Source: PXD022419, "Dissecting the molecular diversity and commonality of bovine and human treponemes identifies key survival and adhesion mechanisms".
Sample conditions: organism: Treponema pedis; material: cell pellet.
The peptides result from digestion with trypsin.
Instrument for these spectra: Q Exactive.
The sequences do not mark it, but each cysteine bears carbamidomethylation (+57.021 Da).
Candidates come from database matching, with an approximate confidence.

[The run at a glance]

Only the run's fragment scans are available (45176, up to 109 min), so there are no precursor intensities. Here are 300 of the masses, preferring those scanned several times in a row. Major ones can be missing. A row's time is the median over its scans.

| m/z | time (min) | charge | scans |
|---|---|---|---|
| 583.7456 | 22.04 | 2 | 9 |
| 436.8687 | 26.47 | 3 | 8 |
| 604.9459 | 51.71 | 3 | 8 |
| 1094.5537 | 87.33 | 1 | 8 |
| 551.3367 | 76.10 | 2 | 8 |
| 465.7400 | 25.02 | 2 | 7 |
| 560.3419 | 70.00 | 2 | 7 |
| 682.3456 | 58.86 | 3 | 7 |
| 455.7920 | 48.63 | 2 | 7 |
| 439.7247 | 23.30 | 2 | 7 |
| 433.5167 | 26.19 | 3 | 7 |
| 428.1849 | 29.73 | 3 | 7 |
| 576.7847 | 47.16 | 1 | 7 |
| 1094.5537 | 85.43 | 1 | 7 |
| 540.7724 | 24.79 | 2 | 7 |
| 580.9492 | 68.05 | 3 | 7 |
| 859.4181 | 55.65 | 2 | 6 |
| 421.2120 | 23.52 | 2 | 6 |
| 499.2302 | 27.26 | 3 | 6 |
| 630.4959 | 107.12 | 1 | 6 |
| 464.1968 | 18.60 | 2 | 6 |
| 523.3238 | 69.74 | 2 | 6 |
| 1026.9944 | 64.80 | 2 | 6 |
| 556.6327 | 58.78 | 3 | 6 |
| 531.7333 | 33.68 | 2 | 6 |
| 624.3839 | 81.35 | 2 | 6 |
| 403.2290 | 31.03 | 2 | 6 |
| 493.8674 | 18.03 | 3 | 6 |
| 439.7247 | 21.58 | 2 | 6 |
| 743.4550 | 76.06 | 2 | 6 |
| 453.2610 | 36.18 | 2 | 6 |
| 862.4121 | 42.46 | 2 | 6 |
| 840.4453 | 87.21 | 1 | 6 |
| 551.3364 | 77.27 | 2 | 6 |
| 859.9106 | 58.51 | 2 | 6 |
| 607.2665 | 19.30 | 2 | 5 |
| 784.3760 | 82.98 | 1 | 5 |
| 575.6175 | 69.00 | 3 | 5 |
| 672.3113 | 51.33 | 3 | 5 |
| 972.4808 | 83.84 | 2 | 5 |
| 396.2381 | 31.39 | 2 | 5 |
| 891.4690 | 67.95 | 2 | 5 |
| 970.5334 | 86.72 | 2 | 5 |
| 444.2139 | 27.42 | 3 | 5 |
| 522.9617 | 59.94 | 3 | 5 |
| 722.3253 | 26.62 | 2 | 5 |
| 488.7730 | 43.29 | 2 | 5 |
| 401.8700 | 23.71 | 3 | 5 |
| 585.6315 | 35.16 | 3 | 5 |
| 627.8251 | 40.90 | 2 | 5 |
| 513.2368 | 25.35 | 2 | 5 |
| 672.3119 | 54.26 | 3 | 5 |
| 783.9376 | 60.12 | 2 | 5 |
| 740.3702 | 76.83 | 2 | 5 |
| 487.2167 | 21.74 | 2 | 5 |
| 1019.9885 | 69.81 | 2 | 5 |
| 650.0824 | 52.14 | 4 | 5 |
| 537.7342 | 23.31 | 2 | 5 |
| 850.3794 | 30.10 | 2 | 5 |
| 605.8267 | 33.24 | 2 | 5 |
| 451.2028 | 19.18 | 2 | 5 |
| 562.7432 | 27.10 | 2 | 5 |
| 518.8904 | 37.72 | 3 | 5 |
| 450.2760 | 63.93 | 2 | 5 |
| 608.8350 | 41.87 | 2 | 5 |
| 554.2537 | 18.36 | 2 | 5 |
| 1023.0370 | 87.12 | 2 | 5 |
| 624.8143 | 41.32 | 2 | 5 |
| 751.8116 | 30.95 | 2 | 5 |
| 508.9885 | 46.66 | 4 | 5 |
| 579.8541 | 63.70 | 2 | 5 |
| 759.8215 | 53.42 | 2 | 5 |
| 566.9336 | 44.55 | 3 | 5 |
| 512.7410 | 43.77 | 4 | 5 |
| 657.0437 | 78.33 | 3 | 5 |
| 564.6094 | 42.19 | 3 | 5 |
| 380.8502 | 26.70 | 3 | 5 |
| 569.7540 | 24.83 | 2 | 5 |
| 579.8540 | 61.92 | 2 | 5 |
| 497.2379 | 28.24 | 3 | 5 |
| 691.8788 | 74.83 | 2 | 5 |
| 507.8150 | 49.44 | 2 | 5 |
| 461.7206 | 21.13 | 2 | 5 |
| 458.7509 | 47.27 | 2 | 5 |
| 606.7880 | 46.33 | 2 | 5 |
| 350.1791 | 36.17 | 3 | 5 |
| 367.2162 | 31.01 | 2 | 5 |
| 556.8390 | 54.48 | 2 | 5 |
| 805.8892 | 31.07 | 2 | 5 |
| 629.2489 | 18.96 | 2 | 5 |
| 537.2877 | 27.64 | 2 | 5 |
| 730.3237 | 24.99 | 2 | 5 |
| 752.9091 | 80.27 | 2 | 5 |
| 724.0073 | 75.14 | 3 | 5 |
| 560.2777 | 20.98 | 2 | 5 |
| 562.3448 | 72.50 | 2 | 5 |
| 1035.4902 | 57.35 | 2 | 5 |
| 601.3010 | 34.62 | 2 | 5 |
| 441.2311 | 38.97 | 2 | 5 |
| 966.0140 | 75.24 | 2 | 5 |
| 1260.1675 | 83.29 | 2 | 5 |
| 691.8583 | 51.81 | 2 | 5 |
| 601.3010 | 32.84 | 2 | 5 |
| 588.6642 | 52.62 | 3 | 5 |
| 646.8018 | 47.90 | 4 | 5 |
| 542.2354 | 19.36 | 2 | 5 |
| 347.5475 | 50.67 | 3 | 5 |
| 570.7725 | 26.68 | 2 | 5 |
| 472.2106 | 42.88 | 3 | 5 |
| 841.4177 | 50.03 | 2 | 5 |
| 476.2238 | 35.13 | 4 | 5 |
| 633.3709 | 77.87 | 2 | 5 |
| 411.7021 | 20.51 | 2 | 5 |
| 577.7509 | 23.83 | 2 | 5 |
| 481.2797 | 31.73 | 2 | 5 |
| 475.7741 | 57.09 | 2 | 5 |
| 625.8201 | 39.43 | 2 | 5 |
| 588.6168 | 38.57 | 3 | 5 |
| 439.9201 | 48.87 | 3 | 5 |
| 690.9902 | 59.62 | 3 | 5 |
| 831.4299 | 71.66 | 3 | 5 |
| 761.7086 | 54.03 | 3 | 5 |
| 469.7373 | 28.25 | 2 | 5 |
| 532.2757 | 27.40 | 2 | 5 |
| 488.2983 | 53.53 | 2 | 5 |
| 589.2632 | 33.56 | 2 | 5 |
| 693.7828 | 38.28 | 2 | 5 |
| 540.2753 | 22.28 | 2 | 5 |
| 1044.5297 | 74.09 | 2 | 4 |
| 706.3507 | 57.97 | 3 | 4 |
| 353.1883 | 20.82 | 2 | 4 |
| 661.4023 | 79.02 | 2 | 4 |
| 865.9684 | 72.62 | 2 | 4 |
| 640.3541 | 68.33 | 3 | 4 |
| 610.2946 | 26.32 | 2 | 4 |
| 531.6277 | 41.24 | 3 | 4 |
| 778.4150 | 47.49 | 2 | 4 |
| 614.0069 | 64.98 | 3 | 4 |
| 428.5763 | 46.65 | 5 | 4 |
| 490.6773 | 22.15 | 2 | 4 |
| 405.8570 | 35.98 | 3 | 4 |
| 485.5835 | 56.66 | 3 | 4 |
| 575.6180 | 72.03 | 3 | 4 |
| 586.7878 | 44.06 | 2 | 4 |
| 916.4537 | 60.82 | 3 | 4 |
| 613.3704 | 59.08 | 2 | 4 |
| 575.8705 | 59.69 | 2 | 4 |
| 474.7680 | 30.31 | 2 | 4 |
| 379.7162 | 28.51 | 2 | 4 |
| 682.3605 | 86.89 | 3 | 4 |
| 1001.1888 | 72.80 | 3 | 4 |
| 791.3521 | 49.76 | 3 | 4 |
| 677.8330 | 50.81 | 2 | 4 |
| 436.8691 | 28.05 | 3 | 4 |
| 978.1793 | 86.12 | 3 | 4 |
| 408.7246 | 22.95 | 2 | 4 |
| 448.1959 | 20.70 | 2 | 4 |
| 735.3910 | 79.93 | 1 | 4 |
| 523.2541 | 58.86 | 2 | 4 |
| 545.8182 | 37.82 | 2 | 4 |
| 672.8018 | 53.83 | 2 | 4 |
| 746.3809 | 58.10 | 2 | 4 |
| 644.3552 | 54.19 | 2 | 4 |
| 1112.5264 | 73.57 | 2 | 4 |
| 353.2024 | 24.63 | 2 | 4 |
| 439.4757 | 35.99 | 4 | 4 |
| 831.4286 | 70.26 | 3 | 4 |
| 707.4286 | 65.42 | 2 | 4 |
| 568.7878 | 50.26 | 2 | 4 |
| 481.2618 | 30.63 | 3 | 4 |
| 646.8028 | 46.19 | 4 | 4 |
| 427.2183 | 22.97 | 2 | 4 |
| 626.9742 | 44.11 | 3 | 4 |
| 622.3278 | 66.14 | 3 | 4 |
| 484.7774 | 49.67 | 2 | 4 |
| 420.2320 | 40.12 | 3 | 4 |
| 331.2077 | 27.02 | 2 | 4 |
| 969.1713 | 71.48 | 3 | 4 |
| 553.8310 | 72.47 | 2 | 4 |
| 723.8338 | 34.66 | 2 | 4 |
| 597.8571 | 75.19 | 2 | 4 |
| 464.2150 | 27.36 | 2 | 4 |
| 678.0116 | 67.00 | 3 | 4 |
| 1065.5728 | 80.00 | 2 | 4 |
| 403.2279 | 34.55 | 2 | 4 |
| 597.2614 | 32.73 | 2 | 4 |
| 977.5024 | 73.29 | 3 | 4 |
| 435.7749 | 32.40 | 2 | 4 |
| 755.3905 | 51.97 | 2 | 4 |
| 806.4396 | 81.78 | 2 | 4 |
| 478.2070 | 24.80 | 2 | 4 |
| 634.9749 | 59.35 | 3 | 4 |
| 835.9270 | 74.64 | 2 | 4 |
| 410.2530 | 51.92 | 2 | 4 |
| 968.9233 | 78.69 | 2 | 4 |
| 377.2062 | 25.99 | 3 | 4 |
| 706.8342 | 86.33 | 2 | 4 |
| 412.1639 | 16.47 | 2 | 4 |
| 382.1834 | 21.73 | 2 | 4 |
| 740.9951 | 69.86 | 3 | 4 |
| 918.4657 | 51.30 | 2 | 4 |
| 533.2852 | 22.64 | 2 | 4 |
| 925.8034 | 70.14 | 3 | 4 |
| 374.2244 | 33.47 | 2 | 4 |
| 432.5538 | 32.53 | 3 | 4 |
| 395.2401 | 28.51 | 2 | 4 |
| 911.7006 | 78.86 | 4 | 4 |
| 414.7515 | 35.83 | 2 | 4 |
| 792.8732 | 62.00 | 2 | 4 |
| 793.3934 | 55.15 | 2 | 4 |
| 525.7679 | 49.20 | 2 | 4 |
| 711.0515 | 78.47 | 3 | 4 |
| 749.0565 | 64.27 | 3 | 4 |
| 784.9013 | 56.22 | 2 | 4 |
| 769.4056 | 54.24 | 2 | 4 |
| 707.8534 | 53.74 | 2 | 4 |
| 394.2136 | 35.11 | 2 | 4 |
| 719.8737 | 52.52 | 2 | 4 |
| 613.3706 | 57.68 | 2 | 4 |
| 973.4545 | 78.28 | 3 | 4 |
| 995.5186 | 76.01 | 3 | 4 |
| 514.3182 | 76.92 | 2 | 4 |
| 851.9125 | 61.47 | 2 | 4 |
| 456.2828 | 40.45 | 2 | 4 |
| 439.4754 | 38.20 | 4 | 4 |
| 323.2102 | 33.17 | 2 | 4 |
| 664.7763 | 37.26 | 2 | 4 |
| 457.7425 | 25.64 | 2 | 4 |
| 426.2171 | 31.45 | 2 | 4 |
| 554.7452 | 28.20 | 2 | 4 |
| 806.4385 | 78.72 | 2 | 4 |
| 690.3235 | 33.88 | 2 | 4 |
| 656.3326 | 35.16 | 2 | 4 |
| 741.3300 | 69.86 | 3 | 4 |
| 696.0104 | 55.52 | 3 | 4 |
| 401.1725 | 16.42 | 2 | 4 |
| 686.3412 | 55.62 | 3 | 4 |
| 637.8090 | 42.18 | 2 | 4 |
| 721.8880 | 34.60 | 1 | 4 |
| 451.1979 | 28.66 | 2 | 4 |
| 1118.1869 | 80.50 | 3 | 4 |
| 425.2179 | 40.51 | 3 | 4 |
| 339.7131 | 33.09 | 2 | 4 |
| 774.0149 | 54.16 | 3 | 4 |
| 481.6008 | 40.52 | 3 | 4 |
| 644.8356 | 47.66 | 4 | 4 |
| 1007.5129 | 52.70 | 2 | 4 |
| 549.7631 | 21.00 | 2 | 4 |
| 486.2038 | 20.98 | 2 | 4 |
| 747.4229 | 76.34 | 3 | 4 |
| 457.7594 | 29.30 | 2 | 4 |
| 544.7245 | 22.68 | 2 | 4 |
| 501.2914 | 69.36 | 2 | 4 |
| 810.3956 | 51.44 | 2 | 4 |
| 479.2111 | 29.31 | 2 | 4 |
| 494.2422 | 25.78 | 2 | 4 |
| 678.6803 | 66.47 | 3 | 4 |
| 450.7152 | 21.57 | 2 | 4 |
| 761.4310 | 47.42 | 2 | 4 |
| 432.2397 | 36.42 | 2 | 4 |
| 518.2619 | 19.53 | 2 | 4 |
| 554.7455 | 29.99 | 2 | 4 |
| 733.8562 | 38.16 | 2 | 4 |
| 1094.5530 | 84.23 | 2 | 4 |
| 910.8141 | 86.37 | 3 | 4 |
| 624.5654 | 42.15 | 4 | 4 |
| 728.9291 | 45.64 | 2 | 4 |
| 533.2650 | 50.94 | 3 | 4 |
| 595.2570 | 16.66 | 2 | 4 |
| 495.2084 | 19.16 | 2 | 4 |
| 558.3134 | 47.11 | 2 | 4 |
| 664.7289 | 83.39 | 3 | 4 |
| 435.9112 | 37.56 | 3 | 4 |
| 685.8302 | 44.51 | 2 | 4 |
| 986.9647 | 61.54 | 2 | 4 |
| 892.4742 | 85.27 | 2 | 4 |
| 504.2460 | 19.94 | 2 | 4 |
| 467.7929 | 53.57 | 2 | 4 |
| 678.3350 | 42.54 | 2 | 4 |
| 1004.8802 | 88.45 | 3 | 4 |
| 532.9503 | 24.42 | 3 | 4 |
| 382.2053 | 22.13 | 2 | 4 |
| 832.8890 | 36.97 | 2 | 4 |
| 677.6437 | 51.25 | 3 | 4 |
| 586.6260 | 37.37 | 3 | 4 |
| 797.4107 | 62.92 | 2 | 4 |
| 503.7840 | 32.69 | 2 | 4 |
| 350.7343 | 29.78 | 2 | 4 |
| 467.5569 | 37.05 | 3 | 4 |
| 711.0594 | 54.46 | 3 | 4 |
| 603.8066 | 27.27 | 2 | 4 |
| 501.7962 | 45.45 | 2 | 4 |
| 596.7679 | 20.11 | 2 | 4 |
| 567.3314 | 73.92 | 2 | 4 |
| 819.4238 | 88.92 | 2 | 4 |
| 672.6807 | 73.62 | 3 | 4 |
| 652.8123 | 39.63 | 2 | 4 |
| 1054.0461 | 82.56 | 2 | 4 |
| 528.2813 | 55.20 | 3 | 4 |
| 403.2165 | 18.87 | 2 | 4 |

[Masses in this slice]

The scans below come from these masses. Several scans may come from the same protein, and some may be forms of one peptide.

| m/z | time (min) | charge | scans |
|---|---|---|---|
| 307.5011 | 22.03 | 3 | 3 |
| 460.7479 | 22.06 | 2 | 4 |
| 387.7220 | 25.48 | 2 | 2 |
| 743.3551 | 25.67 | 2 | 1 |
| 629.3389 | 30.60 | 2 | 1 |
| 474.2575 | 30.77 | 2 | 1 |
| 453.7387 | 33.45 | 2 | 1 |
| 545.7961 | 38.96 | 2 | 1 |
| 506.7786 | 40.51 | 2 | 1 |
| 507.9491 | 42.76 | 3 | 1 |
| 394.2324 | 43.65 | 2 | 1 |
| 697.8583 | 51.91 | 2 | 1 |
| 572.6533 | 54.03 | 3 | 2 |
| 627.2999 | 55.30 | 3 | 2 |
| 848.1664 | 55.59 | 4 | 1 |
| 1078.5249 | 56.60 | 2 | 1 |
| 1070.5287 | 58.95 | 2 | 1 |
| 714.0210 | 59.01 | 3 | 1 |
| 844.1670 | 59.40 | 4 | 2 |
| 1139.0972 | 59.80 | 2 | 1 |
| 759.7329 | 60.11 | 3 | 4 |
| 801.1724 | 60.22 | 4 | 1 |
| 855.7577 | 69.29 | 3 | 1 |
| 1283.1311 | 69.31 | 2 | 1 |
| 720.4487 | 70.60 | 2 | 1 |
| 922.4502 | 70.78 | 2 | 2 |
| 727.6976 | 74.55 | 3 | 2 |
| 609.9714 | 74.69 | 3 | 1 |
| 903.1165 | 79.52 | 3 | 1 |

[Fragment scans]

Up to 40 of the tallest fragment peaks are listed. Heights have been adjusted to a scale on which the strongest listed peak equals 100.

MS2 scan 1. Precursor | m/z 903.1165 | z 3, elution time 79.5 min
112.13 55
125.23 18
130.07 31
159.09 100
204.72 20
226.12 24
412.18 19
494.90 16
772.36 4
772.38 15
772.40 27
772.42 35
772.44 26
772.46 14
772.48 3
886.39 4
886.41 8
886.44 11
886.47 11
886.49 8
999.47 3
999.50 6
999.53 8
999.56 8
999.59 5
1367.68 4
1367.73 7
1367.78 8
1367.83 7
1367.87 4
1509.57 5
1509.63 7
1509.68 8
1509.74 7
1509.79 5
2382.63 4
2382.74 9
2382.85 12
Hits: unidentified

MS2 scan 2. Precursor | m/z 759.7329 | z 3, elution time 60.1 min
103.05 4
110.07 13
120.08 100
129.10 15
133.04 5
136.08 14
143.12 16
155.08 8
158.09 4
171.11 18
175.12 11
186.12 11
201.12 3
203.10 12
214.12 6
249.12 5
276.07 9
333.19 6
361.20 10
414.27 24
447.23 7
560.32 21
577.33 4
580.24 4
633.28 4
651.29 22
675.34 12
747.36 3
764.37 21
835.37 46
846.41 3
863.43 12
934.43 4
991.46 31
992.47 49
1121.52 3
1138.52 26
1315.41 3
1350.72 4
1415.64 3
Hits: {"VAEFLETHPALESIYYPGLK": 0.90}
Protein: L-methionine gamma-lyase (megL, S5ZP67, Treponema pedis)
What each peak is: {"y4+": 414.27, "y5+": 577.33, "y12+": 1350.72, "b2+": 171.11, "b4+": 447.23, "b5+": 560.32, "y1-H2O+": 129.10, "a2+": 143.12, "imm(H)": 110.07, "imm(F)": 120.08, "imm(Y)": 136.08}

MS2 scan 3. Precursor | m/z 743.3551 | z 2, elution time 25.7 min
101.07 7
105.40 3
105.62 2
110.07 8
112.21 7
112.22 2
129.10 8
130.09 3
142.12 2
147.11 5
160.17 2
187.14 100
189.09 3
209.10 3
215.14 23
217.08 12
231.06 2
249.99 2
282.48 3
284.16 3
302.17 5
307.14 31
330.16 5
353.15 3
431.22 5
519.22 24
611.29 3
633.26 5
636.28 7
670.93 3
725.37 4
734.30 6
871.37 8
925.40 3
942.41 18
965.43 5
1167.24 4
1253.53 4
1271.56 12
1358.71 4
Hits: {"TISEIAHTNPDCK": 0.99}
Protein: L-methionine gamma-lyase (megL, S5ZP67, Treponema pedis)
What each peak is: {"y1+": 147.11, "y2+": 307.14, "y4+": 519.22, "y5+": 633.26, "y6+": 734.30, "y7+": 871.37, "y8+": 942.41, "y11+": 1271.56, "y11++": 636.28, "b2+": 215.14, "b3+": 302.17, "b4+": 431.22, "y1-H2O+": 129.10, "y1-NH3+": 130.09, "b3-H2O+": 284.16, "a2+": 187.14, "SE-CO internal": 189.09, "AH internal": 209.10, "SE internal": 217.08, "ISE internal": 330.16, "imm(H)": 110.07}

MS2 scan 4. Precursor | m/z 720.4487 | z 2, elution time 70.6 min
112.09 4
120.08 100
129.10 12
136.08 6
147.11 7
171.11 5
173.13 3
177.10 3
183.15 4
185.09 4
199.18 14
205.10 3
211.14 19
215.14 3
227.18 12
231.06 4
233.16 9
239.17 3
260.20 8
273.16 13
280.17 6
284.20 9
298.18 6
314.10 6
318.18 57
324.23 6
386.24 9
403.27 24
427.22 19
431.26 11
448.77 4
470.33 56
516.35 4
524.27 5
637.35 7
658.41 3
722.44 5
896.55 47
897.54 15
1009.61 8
Hits: {"LGFILPSIEPIIK": 0.99}
Protein: Uncharacterized protein (TPE_0394, S5ZS52, Treponema pedis)
What each peak is: {"y1+": 147.11, "y2+": 260.20, "y4+": 470.33, "y8+": 896.55, "y8++": 448.77, "b2+": 171.11, "b3+": 318.18, "b4+": 431.26, "y1-H2O+": 129.10, "a4+": 403.27, "GF-CO internal": 177.10, "LP-CO internal": 183.15, "PS internal": 185.09, "IL-CO internal": 199.18, "GF internal": 205.10, "LP internal": 211.14, "IL internal": 227.18, "LPS-H2O internal": 280.17, "LPS internal": 298.18, "ILP internal": 324.23, "PSIE internal": 427.22, "PSIEP internal": 524.27, "PSIEPI internal": 637.35, "imm(F)": 120.08}

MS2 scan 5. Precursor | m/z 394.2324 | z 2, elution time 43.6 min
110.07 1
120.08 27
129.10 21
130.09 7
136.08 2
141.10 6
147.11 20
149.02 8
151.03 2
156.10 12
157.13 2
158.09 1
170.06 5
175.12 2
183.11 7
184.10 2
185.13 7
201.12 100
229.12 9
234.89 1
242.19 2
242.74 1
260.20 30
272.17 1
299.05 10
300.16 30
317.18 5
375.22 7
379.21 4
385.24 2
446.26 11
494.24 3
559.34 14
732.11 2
Hits: {"DIIADLK": 0.85}
Protein: L-methionine gamma-lyase (megL, S5ZP67, Treponema pedis)
What each peak is: {"y1+": 147.11, "y2+": 260.20, "y3+": 375.22, "y4+": 446.26, "y5+": 559.34, "b2+": 229.12, "y1-H2O+": 129.10, "y1-NH3+": 130.09, "y2-H2O+": 242.19, "a2+": 201.12, "IA-CO internal": 157.13, "IA internal": 185.13, "IAD internal": 300.16}

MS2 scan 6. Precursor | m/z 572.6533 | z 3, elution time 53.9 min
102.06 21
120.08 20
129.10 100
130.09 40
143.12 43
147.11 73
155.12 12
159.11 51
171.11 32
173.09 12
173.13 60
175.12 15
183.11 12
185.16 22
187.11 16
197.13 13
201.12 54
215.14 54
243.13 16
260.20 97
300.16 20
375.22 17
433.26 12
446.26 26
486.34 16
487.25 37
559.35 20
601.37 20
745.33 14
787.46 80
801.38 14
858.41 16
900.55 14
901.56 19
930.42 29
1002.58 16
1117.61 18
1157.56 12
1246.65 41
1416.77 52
Against scan 5, this peptide measures about 928.49 Da heavier. Recurring here: that scan's y1+, y2+, y3+, y4+ and y5+.
Hits: {"LSVGLEDSKDIIADLK": 0.99}
Protein: L-methionine gamma-lyase (megL, S5ZP67, Treponema pedis)
What each peak is: {"y1+": 147.11, "y2+": 260.20, "y3+": 375.22, "y4+": 446.26, "y5+": 559.35, "y7+": 787.46, "y9+": 1002.58, "y10+": 1117.61, "y11+": 1246.65, "y13+": 1416.77, "b2+": 201.12, "b8+": 801.38, "y1-H2O+": 129.10, "y1-NH3+": 130.09, "b2-H2O+": 183.11, "a2+": 173.13, "GL-CO internal": 143.12, "SV-CO internal": 159.11, "GL internal": 171.11, "SV internal": 187.11, "LE-CO internal": 215.14, "LE internal": 243.13, "GLE internal": 300.16, "imm(E)": 102.06}

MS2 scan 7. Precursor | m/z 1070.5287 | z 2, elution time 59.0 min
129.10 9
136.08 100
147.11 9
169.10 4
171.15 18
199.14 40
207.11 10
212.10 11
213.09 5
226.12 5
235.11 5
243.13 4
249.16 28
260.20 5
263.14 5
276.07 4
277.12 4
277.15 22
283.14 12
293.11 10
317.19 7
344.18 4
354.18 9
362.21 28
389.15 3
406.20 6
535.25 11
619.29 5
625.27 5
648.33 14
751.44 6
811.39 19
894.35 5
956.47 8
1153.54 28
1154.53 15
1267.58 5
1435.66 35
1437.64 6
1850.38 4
Hits: {"VVYLETPANPNMYLCDIK": 0.99}
Protein: L-methionine gamma-lyase (megL, S5ZP67, Treponema pedis)
What each peak is: {"y1+": 147.11, "y2+": 260.20, "y4+": 535.25, "y5+": 648.33, "y6+": 811.39, "y9+": 1153.54, "y10+": 1267.58, "y12+": 1435.66, "b2+": 199.14, "b3+": 362.21, "y1-H2O+": 129.10, "a2+": 171.15, "PA internal": 169.10, "NP internal": 212.10, "LE internal": 243.13, "YL-CO internal": 249.16, "VY internal": 263.14, "CD internal": 276.07, "YL internal": 277.15, "PAN internal": 283.14, "LET internal": 344.18, "YLE internal": 406.20, "PNMYL internal": 619.29, "PANPNM internal": 625.27, "imm(Y)": 136.08}

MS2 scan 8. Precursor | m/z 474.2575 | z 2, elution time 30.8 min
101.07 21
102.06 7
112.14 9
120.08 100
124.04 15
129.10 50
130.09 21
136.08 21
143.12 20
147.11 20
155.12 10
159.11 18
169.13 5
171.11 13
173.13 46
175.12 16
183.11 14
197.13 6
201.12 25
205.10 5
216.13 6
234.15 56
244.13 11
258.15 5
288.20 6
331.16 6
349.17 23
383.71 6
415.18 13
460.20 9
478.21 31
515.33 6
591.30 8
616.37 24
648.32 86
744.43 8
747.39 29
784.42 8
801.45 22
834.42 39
Against scan 6, the neutral mass is about 768.44 Da lighter. Recurring here: scan 6's b2+ and y1+. Moved by the same mass: that scan's y9+ to 234.15 (y2+ here), y10+ to 349.17 (y3+ here), y11+ to 478.21 (y4+ here), y13+ to 648.32 (y6+ here).
Hits: {"LSVGLEDSK": 0.99}
Protein: L-methionine gamma-lyase (megL, S5ZP67, Treponema pedis)
What each peak is: {"y1+": 147.11, "y2+": 234.15, "y3+": 349.17, "y4+": 478.21, "y5+": 591.30, "y6+": 648.32, "y7+": 747.39, "y8+": 834.42, "b2+": 201.12, "y1-H2O+": 129.10, "y1-NH3+": 130.09, "y2-H2O+": 216.13, "y3-H2O+": 331.16, "y4-H2O+": 460.20, "b2-H2O+": 183.11, "a2+": 173.13, "GL-CO internal": 143.12, "GL internal": 171.11, "SVG internal": 244.13, "GLED internal": 415.18, "imm(E)": 102.06}
Likely co-fragmented peptide: FGQTQVLR [z=2] - y1+ 175.12, b2+ 205.10, y2+ 288.20, y4+ 515.33, y5+ 616.37, y6+ 744.43, y7+ 801.45

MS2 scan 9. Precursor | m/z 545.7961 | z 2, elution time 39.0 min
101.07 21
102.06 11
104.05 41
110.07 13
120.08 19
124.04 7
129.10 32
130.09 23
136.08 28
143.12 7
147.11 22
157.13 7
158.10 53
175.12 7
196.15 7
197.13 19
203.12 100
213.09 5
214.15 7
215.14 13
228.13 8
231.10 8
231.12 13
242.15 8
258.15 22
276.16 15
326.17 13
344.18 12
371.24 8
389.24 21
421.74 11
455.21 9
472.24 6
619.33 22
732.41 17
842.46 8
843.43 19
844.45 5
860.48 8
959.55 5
Hits: {"MVQITELEK": 0.99}
Protein: Uncharacterized protein (TPE_0394, S5ZS52, Treponema pedis)
What each peak is: {"y1+": 147.11, "y2+": 276.16, "y3+": 389.24, "y5+": 619.33, "y6+": 732.41, "y7+": 860.48, "y8+": 959.55, "b2+": 231.12, "y1-H2O+": 129.10, "y1-NH3+": 130.09, "y2-H2O+": 258.15, "y7-H2O+": 842.46, "y7-NH3+": 843.43, "y7-H2O++": 421.74, "a2+": 203.12, "IT-H2O internal": 197.13, "TE-H2O internal": 213.09, "QI-CO internal": 214.15, "IT internal": 215.14, "VQ internal": 228.13, "TE internal": 231.10, "QI internal": 242.15, "ITE-H2O internal": 326.17, "ITE internal": 344.18, "QITE internal": 472.24, "imm(Q)": 101.07, "imm(E)": 102.06, "imm(M)": 104.05}

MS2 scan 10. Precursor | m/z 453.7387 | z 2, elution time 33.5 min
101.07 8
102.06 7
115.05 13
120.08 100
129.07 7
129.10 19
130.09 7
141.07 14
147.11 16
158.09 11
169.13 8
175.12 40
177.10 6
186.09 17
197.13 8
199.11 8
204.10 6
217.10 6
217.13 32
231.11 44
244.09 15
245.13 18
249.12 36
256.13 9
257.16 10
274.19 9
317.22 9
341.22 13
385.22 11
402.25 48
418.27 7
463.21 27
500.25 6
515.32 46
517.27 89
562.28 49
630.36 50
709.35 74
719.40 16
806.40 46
Hits: {"EFIDQVR": 0.99}
Protein: L-methionine gamma-lyase (megL, S5ZP67, Treponema pedis)
What each peak is: {"y1+": 175.12, "y2+": 274.19, "y3+": 402.25, "y4+": 517.27, "y5+": 630.36, "y1-NH3+": 158.09, "y2-NH3+": 257.16, "y3-NH3+": 385.22, "y4-NH3+": 500.25, "a1+": 102.06, "a2+": 249.12, "DQ internal": 244.09, "imm(Q)": 101.07, "imm(F)": 120.08}
Likely co-fragmented peptide: GGAGFPTGLK [z=2] - b2+ 115.05, y1+ 147.11, y3+ 317.22, y4+ 418.27, y5+ 515.32, y7+ 719.40

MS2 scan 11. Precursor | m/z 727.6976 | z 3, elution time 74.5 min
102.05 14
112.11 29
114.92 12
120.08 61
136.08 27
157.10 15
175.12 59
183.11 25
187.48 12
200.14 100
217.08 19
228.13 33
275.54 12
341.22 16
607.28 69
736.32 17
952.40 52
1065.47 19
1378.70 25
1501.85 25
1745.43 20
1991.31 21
Hits: {"NILTEFGVEIISEEPYGDR": 0.90}
Protein: Small ribosomal subunit protein bS6 (rpsF, S5ZMW9, Treponema pedis)
What each peak is: {"y1+": 175.12, "y5+": 607.28, "y6+": 736.32, "y8+": 952.40, "b2+": 228.13, "b3+": 341.22, "a2+": 200.14, "GV internal": 157.10, "SE internal": 217.08, "imm(E)": 102.05, "imm(F)": 120.08, "imm(Y)": 136.08}

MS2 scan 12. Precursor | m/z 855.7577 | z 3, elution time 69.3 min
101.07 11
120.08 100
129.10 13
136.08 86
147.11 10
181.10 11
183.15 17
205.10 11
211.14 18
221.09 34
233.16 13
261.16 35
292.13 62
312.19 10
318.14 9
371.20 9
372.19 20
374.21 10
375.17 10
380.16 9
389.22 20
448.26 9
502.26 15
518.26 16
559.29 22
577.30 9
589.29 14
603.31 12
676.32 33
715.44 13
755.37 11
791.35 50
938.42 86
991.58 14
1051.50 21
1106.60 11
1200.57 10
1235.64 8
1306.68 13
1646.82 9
Hits: {"YGALATPIYQTSTFIFDSAEQGGK": 0.99}
Protein: L-methionine gamma-lyase (megL, S5ZP67, Treponema pedis)
What each peak is: {"y1+": 147.11, "y3+": 261.16, "y4+": 389.22, "y5+": 518.26, "y6+": 589.29, "y7+": 676.32, "y8+": 791.35, "y9+": 938.42, "y10+": 1051.50, "b2+": 221.09, "b3+": 292.13, "b6+": 577.30, "y1-H2O+": 129.10, "y4-H2O+": 371.20, "y4-NH3+": 372.19, "b6-H2O+": 559.29, "PI-CO internal": 183.15, "PI internal": 211.14, "TPI internal": 312.19, "PIY internal": 374.21, "PIYQ internal": 502.26, "PIYQT internal": 603.31, "imm(Q)": 101.07, "imm(F)": 120.08, "imm(Y)": 136.08}

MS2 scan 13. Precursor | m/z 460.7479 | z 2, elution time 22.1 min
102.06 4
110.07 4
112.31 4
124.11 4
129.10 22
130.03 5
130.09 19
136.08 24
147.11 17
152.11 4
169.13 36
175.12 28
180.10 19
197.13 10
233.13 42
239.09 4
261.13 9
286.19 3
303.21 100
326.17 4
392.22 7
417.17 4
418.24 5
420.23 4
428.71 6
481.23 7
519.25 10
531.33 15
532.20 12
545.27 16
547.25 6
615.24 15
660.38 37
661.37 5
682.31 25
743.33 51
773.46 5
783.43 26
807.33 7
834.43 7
Hits: {"M[Oxidation]IELDKR": 0.99}
Protein: Small ribosomal subunit protein bS6 (rpsF, S5ZMW9, Treponema pedis)
What each peak is: {"y1+": 175.12, "y2+": 303.21, "y3+": 418.24, "y4+": 531.33, "y6+": 773.46, "b2+": 261.13, "y2-NH3+": 286.19, "b2-CH4SO+": 197.13, "b3-CH4SO+": 326.17, "a2+": 233.13, "imm(E)": 102.06}

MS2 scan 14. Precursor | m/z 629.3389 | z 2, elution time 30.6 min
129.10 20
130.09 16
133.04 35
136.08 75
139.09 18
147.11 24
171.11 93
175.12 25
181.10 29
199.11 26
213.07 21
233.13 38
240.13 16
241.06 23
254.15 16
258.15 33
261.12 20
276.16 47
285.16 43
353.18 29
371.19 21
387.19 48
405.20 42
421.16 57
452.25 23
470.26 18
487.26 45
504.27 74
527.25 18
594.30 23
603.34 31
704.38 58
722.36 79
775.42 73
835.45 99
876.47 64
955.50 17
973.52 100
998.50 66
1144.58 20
Hits: {"LGNPTATVVEEK": 0.99}
Protein: L-methionine gamma-lyase (megL, S5ZP67, Treponema pedis)
What each peak is: {"y1+": 147.11, "y2+": 276.16, "y3+": 405.20, "y4+": 504.27, "y5+": 603.34, "y6+": 704.38, "y7+": 775.42, "y8+": 876.47, "y9+": 973.52, "y9++": 487.26, "y11+": 1144.58, "b2+": 171.11, "b3+": 285.16, "y1-H2O+": 129.10, "y1-NH3+": 130.09, "y2-H2O+": 258.15, "y3-H2O+": 387.19, "y9-H2O+": 955.50, "PT-H2O internal": 181.10, "PT internal": 199.11, "PTAT internal": 371.19, "PTATV internal": 470.26}
Likely co-fragmented peptide: CPYLQQQYR [z=2] - y1+ 175.12, b3+ 421.16, y4+ 594.30, y5+ 722.36, y6+ 835.45, y7+ 998.50

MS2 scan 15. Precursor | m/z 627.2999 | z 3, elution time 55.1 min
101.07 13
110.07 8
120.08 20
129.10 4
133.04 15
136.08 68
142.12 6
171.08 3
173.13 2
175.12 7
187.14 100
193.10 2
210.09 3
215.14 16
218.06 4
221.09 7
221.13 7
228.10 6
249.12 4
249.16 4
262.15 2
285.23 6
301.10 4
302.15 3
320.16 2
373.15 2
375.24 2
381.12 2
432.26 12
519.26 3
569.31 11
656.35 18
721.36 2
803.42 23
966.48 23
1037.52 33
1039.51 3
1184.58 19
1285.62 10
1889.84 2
Hits: {"TLYGCTFAYFSHGLSR": 0.99}
Protein: L-methionine gamma-lyase (megL, S5ZP67, Treponema pedis)
What each peak is: {"y1+": 175.12, "y2+": 262.15, "y3+": 375.24, "y4+": 432.26, "y5+": 569.31, "y6+": 656.35, "y7+": 803.42, "y8+": 966.48, "y9+": 1037.52, "y9++": 519.26, "y10+": 1184.58, "y11+": 1285.62, "b2+": 215.14, "y6-NH3++": 320.16, "a2+": 187.14, "YG-CO internal": 193.10, "GC internal": 218.06, "YG internal": 221.09, "TF-CO internal": 221.13, "TF internal": 249.12, "YGC internal": 381.12, "imm(H)": 110.07, "imm(F)": 120.08, "imm(C(cam))": 133.04, "imm(Y)": 136.08}

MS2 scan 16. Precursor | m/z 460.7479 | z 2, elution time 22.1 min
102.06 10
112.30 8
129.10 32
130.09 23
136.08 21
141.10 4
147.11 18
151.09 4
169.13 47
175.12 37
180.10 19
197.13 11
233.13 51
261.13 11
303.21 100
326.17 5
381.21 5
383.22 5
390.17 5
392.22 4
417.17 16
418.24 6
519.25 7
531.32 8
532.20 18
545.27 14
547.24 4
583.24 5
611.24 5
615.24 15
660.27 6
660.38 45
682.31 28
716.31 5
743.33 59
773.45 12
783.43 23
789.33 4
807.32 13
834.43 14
Same precursor as scan 13 and at about the same time. Shared peaks include that scan's b2+, y1+, y2+, y3+, y4+ and y6+.
Hits: {"M[Oxidation]IELDKR": 0.99}
Protein: Small ribosomal subunit protein bS6 (rpsF, S5ZMW9, Treponema pedis)
What each peak is: {"y1+": 175.12, "y2+": 303.21, "y3+": 418.24, "y4+": 531.32, "y6+": 773.45, "b2+": 261.13, "b3+": 390.17, "b2-CH4SO+": 197.13, "b3-CH4SO+": 326.17, "a2+": 233.13, "imm(E)": 102.06}

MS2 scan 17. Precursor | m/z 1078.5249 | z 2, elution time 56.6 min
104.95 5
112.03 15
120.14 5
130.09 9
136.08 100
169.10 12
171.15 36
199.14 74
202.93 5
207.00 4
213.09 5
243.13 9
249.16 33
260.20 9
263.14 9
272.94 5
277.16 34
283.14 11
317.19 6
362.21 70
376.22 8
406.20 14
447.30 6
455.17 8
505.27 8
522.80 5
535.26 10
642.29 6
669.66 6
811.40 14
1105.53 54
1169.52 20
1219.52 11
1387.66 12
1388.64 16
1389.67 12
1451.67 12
Compared with scan 7, the neutral mass is about 15.99 Da heavier. The peaks in common include scan 7's b2+, b3+, y2+, y4+ and y6+. Shifted by that mass: scan 7's y9+ to 1169.52, y12+ to 1451.67.
Hits: {"VVYLETPANPNM[Oxidation]YLCDIK": 0.90}
Protein: L-methionine gamma-lyase (megL, S5ZP67, Treponema pedis)
What each peak is: {"y2+": 260.20, "y4+": 535.26, "y6+": 811.40, "y9+": 1169.52, "y10++": 642.29, "y12+": 1451.67, "b2+": 199.14, "b3+": 362.21, "y1-NH3+": 130.09, "y12-CH4SO+": 1387.66, "a2+": 171.15, "PA internal": 169.10, "LE internal": 243.13, "YL-CO internal": 249.16, "VY internal": 263.14, "YL internal": 277.16, "PAN internal": 283.14, "VYL internal": 376.22, "YLE internal": 406.20, "VYLE internal": 505.27, "imm(Y)": 136.08}

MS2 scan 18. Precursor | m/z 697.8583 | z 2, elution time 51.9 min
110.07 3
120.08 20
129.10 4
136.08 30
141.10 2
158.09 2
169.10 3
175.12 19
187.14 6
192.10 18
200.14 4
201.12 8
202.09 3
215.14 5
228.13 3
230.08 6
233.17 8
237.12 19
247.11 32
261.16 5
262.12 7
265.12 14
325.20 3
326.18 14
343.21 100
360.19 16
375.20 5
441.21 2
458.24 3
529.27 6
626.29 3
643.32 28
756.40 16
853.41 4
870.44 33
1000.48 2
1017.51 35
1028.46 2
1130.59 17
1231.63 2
Hits: {"YTLFNINADPAR": 0.99}
Protein: Small ribosomal subunit protein bS6 (rpsF, S5ZMW9, Treponema pedis)
What each peak is: {"y1+": 175.12, "y3+": 343.21, "y4+": 458.24, "y5+": 529.27, "y6+": 643.32, "y7+": 756.40, "y8+": 870.44, "y9+": 1017.51, "y10+": 1130.59, "b2+": 265.12, "y1-NH3+": 158.09, "y3-H2O+": 325.20, "y3-NH3+": 326.18, "y4-NH3+": 441.21, "y6-NH3+": 626.29, "y8-NH3+": 853.41, "y9-NH3+": 1000.48, "b2-H2O+": 247.11, "b3-H2O+": 360.19, "a2+": 237.12, "PA-CO internal": 141.10, "PA internal": 169.10, "TL-CO internal": 187.14, "NI-CO internal": 200.14, "TL internal": 215.14, "NI internal": 228.13, "LF-CO internal": 233.17, "LF internal": 261.16, "FN internal": 262.12, "LFN internal": 375.20, "imm(F)": 120.08, "imm(Y)": 136.08}

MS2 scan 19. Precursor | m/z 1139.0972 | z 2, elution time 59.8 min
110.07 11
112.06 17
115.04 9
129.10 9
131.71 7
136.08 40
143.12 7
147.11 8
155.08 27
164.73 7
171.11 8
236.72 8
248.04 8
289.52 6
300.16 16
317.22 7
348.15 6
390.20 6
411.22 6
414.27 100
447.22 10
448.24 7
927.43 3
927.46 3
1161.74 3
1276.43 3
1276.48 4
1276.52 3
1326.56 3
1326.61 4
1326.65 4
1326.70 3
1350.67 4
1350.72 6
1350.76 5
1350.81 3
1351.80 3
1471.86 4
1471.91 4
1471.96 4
Same neutral mass as scan 2, in a different charge state and at about the same time. Shared peaks include scan 2's b2+, y4+ and y12+.
Hits: {"VAEFLETHPALESIYYPGLK": 0.90}
Protein: L-methionine gamma-lyase (megL, S5ZP67, Treponema pedis)
What each peak is: {"y1+": 147.11, "y3+": 317.22, "y4+": 414.27, "y12+": 1350.72, "b2+": 171.11, "b3+": 300.16, "b4+": 447.22, "b8+": 927.46, "y1-H2O+": 129.10, "a2+": 143.12, "PG internal": 155.08, "AEF internal": 348.15, "EFL internal": 390.20, "PALE internal": 411.22, "imm(H)": 110.07, "imm(Y)": 136.08}

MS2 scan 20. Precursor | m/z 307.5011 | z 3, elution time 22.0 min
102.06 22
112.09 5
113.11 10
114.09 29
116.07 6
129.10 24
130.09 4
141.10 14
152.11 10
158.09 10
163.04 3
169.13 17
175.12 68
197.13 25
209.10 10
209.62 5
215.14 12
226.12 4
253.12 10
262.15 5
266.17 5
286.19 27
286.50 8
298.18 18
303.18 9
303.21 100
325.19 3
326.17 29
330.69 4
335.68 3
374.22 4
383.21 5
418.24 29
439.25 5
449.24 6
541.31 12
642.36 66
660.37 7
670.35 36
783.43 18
The same neutral mass as scan 13, at another charge and at about the same time. The peaks in common include that scan's y1+, y2+ and y3+.
Hits: {"M[Oxidation]IELDKR": 0.99}
Protein: Small ribosomal subunit protein bS6 (rpsF, S5ZMW9, Treponema pedis)
What each peak is: {"y1+": 175.12, "y2+": 303.21, "y2++": 152.11, "y3+": 418.24, "y3++": 209.62, "y4++": 266.17, "y5+": 660.37, "y5++": 330.69, "y1-NH3+": 158.09, "y2-NH3+": 286.19, "y5-H2O+": 642.36, "b2-CH4SO+": 197.13, "b3-CH4SO+": 326.17, "b4-CH4SO+": 439.25, "imm(E)": 102.06, "imm(R-NH3)": 112.09}

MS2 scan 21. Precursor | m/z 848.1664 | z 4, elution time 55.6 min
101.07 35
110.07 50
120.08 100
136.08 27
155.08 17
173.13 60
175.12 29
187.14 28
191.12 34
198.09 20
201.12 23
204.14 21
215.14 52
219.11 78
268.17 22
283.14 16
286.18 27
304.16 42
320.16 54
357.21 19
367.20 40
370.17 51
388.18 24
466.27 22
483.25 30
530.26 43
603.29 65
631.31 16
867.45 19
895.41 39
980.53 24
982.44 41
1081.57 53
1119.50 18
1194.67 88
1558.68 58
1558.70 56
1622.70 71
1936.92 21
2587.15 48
Hits: {"FATLAVSLGDAETLIQHPASM[Oxidation]THSTYTPEER": 0.90}
Protein: L-methionine gamma-lyase (megL, S5ZP67, Treponema pedis)
What each peak is: {"y1+": 175.12, "y2+": 304.16, "y4+": 530.26, "y5+": 631.31, "y7+": 895.41, "y8+": 982.44, "y9+": 1119.50, "y14+": 1622.70, "y23+": 2587.15, "b2+": 219.11, "b3+": 320.16, "y17-CH4SO+": 1936.92, "a2+": 191.12, "SL-CO internal": 173.13, "TL-CO internal": 187.14, "SL internal": 201.12, "TL internal": 215.14, "ATL-H2O internal": 268.17, "ATL internal": 286.18, "ATLA internal": 357.21, "imm(Q)": 101.07, "imm(H)": 110.07, "imm(F)": 120.08, "imm(Y)": 136.08}
Likely co-fragmented peptide: ATQSILTITSNVVYGK [z=2] - y2+ 204.14, y3+ 367.20, b4+ 388.18, y4+ 466.27, y11+ 1194.67

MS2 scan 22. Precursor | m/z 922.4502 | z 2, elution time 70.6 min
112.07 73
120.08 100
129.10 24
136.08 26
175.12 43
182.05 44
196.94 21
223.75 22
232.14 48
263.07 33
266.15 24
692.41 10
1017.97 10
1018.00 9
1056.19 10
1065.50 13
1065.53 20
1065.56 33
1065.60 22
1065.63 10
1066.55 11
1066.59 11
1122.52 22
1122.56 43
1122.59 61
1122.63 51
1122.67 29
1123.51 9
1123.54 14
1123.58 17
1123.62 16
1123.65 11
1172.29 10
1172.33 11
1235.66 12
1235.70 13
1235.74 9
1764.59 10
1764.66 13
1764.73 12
Hits: {"DM[Oxidation]TGSTLGPFEAYLIGR": 0.90}
Protein: L-methionine gamma-lyase (megL, S5ZP67, Treponema pedis)
What each peak is: {"y1+": 175.12, "y2+": 232.14, "y6+": 692.41, "y9+": 1065.56, "y10+": 1122.59, "b2+": 263.07, "imm(F)": 120.08, "imm(Y)": 136.08}

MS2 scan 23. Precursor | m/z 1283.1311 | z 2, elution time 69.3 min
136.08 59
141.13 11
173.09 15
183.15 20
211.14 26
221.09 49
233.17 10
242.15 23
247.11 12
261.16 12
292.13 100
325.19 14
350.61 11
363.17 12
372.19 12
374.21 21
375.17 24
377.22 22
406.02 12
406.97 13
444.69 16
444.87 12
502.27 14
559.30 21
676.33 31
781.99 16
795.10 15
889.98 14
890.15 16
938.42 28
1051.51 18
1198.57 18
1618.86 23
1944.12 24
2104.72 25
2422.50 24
The same neutral mass as scan 12, in a different charge state and at about the same time. Recurring here: that scan's b2+, b3+, y3+, y7+, y9+ and y10+.
Hits: {"YGALATPIYQTSTFIFDSAEQGGK": 0.90}
Protein: L-methionine gamma-lyase (megL, S5ZP67, Treponema pedis)
What each peak is: {"y3+": 261.16, "y7+": 676.33, "y9+": 938.42, "y10+": 1051.51, "y11+": 1198.57, "b2+": 221.09, "b3+": 292.13, "y4-NH3+": 372.19, "b6-H2O+": 559.30, "AT internal": 173.09, "PI-CO internal": 183.15, "PI internal": 211.14, "GAL internal": 242.15, "PIY internal": 374.21, "PIYQ internal": 502.27, "imm(Y)": 136.08}

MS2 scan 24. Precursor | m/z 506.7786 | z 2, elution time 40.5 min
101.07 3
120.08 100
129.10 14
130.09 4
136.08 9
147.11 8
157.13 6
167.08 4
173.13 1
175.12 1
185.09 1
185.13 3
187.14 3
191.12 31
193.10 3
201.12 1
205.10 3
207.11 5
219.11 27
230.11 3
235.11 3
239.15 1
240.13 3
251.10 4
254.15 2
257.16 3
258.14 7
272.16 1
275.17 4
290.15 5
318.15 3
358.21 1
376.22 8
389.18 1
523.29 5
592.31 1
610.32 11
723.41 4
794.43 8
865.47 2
Hits: {"FAAISFTQK": 0.99}
Protein: Uncharacterized protein (TPE_0394, S5ZS52, Treponema pedis)
What each peak is: {"y1+": 147.11, "y2+": 275.17, "y3+": 376.22, "y4+": 523.29, "y5+": 610.32, "y6+": 723.41, "y7+": 794.43, "y8+": 865.47, "b2+": 219.11, "b3+": 290.15, "y1-H2O+": 129.10, "y1-NH3+": 130.09, "y2-H2O+": 257.16, "y2-NH3+": 258.14, "y3-H2O+": 358.21, "y5-H2O+": 592.31, "a2+": 191.12, "AI-CO internal": 157.13, "IS-CO internal": 173.13, "AI internal": 185.13, "IS internal": 201.12, "SF-CO internal": 207.11, "TQ internal": 230.11, "SF internal": 235.11, "AIS-H2O internal": 254.15, "AIS internal": 272.16, "imm(Q)": 101.07, "imm(F)": 120.08}

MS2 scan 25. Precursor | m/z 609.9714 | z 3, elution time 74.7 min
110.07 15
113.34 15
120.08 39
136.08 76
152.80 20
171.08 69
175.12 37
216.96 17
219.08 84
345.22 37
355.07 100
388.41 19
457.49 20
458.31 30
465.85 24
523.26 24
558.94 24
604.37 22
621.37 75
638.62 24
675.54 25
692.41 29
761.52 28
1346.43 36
Hits: {"DMTGSTLGPFEAYLIGR": 0.90}
Protein: L-methionine gamma-lyase (megL, S5ZP67, Treponema pedis)
What each peak is: {"y1+": 175.12, "y3+": 345.22, "y4+": 458.31, "y5+": 621.37, "y6+": 692.41, "a2+": 219.08, "imm(F)": 120.08, "imm(Y)": 136.08}

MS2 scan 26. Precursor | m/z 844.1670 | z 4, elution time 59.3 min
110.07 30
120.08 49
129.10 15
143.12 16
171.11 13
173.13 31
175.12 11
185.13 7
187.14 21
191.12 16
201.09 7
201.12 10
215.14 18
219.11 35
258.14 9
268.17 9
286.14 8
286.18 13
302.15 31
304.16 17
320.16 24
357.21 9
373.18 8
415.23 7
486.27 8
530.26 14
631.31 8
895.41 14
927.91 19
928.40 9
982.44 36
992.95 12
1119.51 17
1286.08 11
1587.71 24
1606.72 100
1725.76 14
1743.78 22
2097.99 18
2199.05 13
Relative to scan 21, the neutral mass is about 16.00 Da lighter. Recurring here: that scan's b3+, y1+, y2+, y4+, y5+, y7+, y8+ and y9+. Moved by the same mass: scan 21's y14+ to 1606.72.
Hits: {"FATLAVSLGDAETLIQHPASMTHSTYTPEER": 0.99}
Protein: L-methionine gamma-lyase (megL, S5ZP67, Treponema pedis)
What each peak is: {"y1+": 175.12, "y2+": 304.16, "y4+": 530.26, "y5+": 631.31, "y7+": 895.41, "y8+": 982.44, "y9+": 1119.51, "y14+": 1606.72, "y15+": 1743.78, "y17++": 992.95, "y18+": 2097.99, "y19+": 2199.05, "y23++": 1286.08, "b2+": 219.11, "b3+": 320.16, "y15-H2O+": 1725.76, "y16-NH3++": 927.91, "b3-H2O+": 302.15, "b4-H2O+": 415.23, "b5-H2O+": 486.27, "a2+": 191.12, "AV-CO internal": 143.12, "AV internal": 171.11, "SL-CO internal": 173.13, "LA internal": 185.13, "TL-CO internal": 187.14, "AE internal": 201.09, "SL internal": 201.12, "TL internal": 215.14, "AVS internal": 258.14, "ATL-H2O internal": 268.17, "LGD internal": 286.14, "ATL internal": 286.18, "ATLA internal": 357.21, "imm(H)": 110.07, "imm(F)": 120.08}

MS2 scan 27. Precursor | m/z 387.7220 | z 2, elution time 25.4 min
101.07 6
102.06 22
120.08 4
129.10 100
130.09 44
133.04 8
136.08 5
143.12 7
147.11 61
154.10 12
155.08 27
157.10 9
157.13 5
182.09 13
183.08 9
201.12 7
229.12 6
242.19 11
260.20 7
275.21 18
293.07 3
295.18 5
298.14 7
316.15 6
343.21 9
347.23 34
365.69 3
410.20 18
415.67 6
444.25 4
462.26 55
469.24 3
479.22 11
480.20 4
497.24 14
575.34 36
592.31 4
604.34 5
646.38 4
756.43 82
Hits: {"QALDSLK": 0.99}
Protein: L-methionine gamma-lyase (megL, S5ZP67, Treponema pedis)
What each peak is: {"y1+": 147.11, "y2+": 260.20, "y3+": 347.23, "y4+": 462.26, "y5+": 575.34, "y6+": 646.38, "y1-H2O+": 129.10, "y1-NH3+": 130.09, "y2-H2O+": 242.19, "y4-H2O+": 444.25, "b2-H2O+": 182.09, "b2-NH3+": 183.08, "b3-H2O+": 295.18, "b4-H2O+": 410.20, "b5-H2O+": 497.24, "a1+": 101.07, "SL internal": 201.12, "LD internal": 229.12, "LDS-H2O internal": 298.14, "LDS internal": 316.15}

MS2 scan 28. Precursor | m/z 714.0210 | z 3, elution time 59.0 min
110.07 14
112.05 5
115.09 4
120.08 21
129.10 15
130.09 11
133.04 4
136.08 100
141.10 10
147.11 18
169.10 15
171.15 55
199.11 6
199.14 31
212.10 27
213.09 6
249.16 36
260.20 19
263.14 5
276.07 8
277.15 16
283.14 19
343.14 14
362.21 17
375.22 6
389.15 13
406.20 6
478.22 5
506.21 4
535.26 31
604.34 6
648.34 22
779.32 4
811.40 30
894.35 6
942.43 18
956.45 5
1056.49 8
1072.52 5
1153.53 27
Same neutral mass as scan 7, at another charge and at about the same time. Shared peaks include that scan's b2+, b3+, y1+, y2+, y4+, y5+ and y6+.
Hits: {"VVYLETPANPNMYLCDIK": 0.99}
Protein: L-methionine gamma-lyase (megL, S5ZP67, Treponema pedis)
What each peak is: {"y1+": 147.11, "y2+": 260.20, "y3+": 375.22, "y4+": 535.26, "y5+": 648.34, "y6+": 811.40, "y7+": 942.43, "y8+": 1056.49, "b2+": 199.14, "b3+": 362.21, "b5+": 604.34, "y1-H2O+": 129.10, "y1-NH3+": 130.09, "a2+": 171.15, "PA-CO internal": 141.10, "PA internal": 169.10, "TP internal": 199.11, "NP internal": 212.10, "YL-CO internal": 249.16, "VY internal": 263.14, "CD internal": 276.07, "YL internal": 277.15, "PAN internal": 283.14, "PNM internal": 343.14, "LCD internal": 389.15, "YLE internal": 406.20, "PNMY internal": 506.21, "PNMYLC internal": 779.32, "imm(C(cam))": 133.04, "imm(Y)": 136.08}

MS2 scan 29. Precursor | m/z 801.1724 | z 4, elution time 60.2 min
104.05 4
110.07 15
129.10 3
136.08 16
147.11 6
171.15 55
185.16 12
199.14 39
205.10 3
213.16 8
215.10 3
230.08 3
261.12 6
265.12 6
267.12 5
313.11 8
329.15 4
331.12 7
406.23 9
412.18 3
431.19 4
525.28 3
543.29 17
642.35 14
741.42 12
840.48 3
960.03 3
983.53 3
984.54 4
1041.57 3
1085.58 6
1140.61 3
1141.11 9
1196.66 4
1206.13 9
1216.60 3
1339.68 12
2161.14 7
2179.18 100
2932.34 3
Hits: {"VVVDNTYMTPYLQRPLDLGADVVVHSATK": 0.90}
Protein: L-methionine gamma-lyase (megL, S5ZP67, Treponema pedis)
What each peak is: {"y1+": 147.11, "y4+": 406.23, "y5+": 543.29, "y6+": 642.35, "y7+": 741.42, "y8+": 840.48, "y12+": 1196.66, "y18++": 960.03, "y19++": 1041.57, "y20+": 2179.18, "y21++": 1140.61, "y22++": 1206.13, "b2+": 199.14, "y1-H2O+": 129.10, "y5-H2O+": 525.28, "y20-H2O+": 2161.14, "a2+": 171.15, "VD internal": 215.10, "DN internal": 230.08, "PY internal": 261.12, "TY internal": 265.12, "DNT-H2O internal": 313.11, "VDN internal": 329.15, "DNT internal": 331.12, "imm(M)": 104.05, "imm(H)": 110.07, "imm(Y)": 136.08, "y21++ 13C": 1141.11}

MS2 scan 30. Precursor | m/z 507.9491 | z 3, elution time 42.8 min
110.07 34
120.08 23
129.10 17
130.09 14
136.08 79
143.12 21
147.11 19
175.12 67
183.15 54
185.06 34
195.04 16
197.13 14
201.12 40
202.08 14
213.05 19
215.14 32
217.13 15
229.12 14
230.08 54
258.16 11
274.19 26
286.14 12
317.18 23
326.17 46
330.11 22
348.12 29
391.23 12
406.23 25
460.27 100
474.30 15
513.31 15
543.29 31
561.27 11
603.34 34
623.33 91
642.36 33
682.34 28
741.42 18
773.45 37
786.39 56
Compared with scan 29, this peptide measures about 1679.84 Da lighter. Shared peaks include that scan's y1+, y4+, y5+, y6+ and y7+.
Hits: {"PLDLGADVVVHSATK": 0.99}
Protein: L-methionine gamma-lyase (megL, S5ZP67, Treponema pedis)
What each peak is: {"y1+": 147.11, "y4+": 406.23, "y5+": 543.29, "y6+": 642.36, "y7+": 741.42, "b3+": 326.17, "b7+": 682.34, "y1-H2O+": 129.10, "y1-NH3+": 130.09, "a2+": 183.15, "DLG internal": 286.14, "imm(H)": 110.07}

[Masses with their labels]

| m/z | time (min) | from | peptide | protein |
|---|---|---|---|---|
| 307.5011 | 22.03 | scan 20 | M[Oxidation]IELDKR | rpsF |
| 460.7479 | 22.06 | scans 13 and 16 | M[Oxidation]IELDKR | rpsF |
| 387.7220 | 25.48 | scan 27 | QALDSLK | megL |
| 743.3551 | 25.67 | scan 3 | TISEIAHTNPDCK | megL |
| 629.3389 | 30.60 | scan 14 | LGNPTATVVEEK | megL |
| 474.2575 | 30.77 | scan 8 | LSVGLEDSK | megL |
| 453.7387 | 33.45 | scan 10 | EFIDQVR | megL |
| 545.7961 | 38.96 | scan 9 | MVQITELEK | Uncharacterized protein (S5ZS52) |
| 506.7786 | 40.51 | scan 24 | FAAISFTQK | Uncharacterized protein (S5ZS52) |
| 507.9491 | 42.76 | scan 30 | PLDLGADVVVHSATK | megL |
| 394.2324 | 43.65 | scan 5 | DIIADLK | megL |
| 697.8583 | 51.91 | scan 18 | YTLFNINADPAR | rpsF |
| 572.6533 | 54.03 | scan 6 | LSVGLEDSKDIIADLK | megL |
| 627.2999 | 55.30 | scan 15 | TLYGCTFAYFSHGLSR | megL |
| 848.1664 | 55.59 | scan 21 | FATLAVSLGDAETLIQHPASM[Oxidation]THSTYTPEER | megL |
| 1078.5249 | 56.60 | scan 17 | VVYLETPANPNM[Oxidation]YLCDIK | megL |
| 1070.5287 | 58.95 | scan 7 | VVYLETPANPNMYLCDIK | megL |
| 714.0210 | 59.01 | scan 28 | VVYLETPANPNMYLCDIK | megL |
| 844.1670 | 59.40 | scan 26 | FATLAVSLGDAETLIQHPASMTHSTYTPEER | megL |
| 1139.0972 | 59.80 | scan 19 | VAEFLETHPALESIYYPGLK | megL |
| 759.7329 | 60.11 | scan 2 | VAEFLETHPALESIYYPGLK | megL |
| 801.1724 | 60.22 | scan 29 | VVVDNTYMTPYLQRPLDLGADVVVHSATK | megL |
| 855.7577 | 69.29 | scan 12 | YGALATPIYQTSTFIFDSAEQGGK | megL |
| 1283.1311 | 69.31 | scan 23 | YGALATPIYQTSTFIFDSAEQGGK | megL |
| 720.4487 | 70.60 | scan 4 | LGFILPSIEPIIK | Uncharacterized protein (S5ZS52) |
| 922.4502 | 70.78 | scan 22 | DM[Oxidation]TGSTLGPFEAYLIGR | megL |
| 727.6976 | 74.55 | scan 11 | NILTEFGVEIISEEPYGDR | rpsF |
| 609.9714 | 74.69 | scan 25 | DMTGSTLGPFEAYLIGR | megL |
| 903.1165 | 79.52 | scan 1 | unlabelled | - |

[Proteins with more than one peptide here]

- Scans 2, 3, 5, 6, 7, 8, 10, 12, 14, 15, 17, 19, 21, 22, 23, 25, 26, 27, 28, 29 and 30: 15 peptides of L-methionine gamma-lyase (megL, S5ZP67, Treponema pedis). These scans cover residues 29-52, 66-77, 116-131, 157-216, 234-240, 246-262, 281-300, 339-369 and 381-403 of its 403 residues.
- Scans 4, 9 and 24: 3 peptides of Uncharacterized protein (TPE_0394, S5ZS52, Treponema pedis). These scans cover residues 1-9, 131-139 and 501-513 of its 520 residues.
- Scans 11, 13, 16, 18 and 20: 3 peptides of Small ribosomal subunit protein bS6 (rpsF, S5ZMW9, Treponema pedis). These scans cover residues 20-38 and 52-70 of its 87 residues.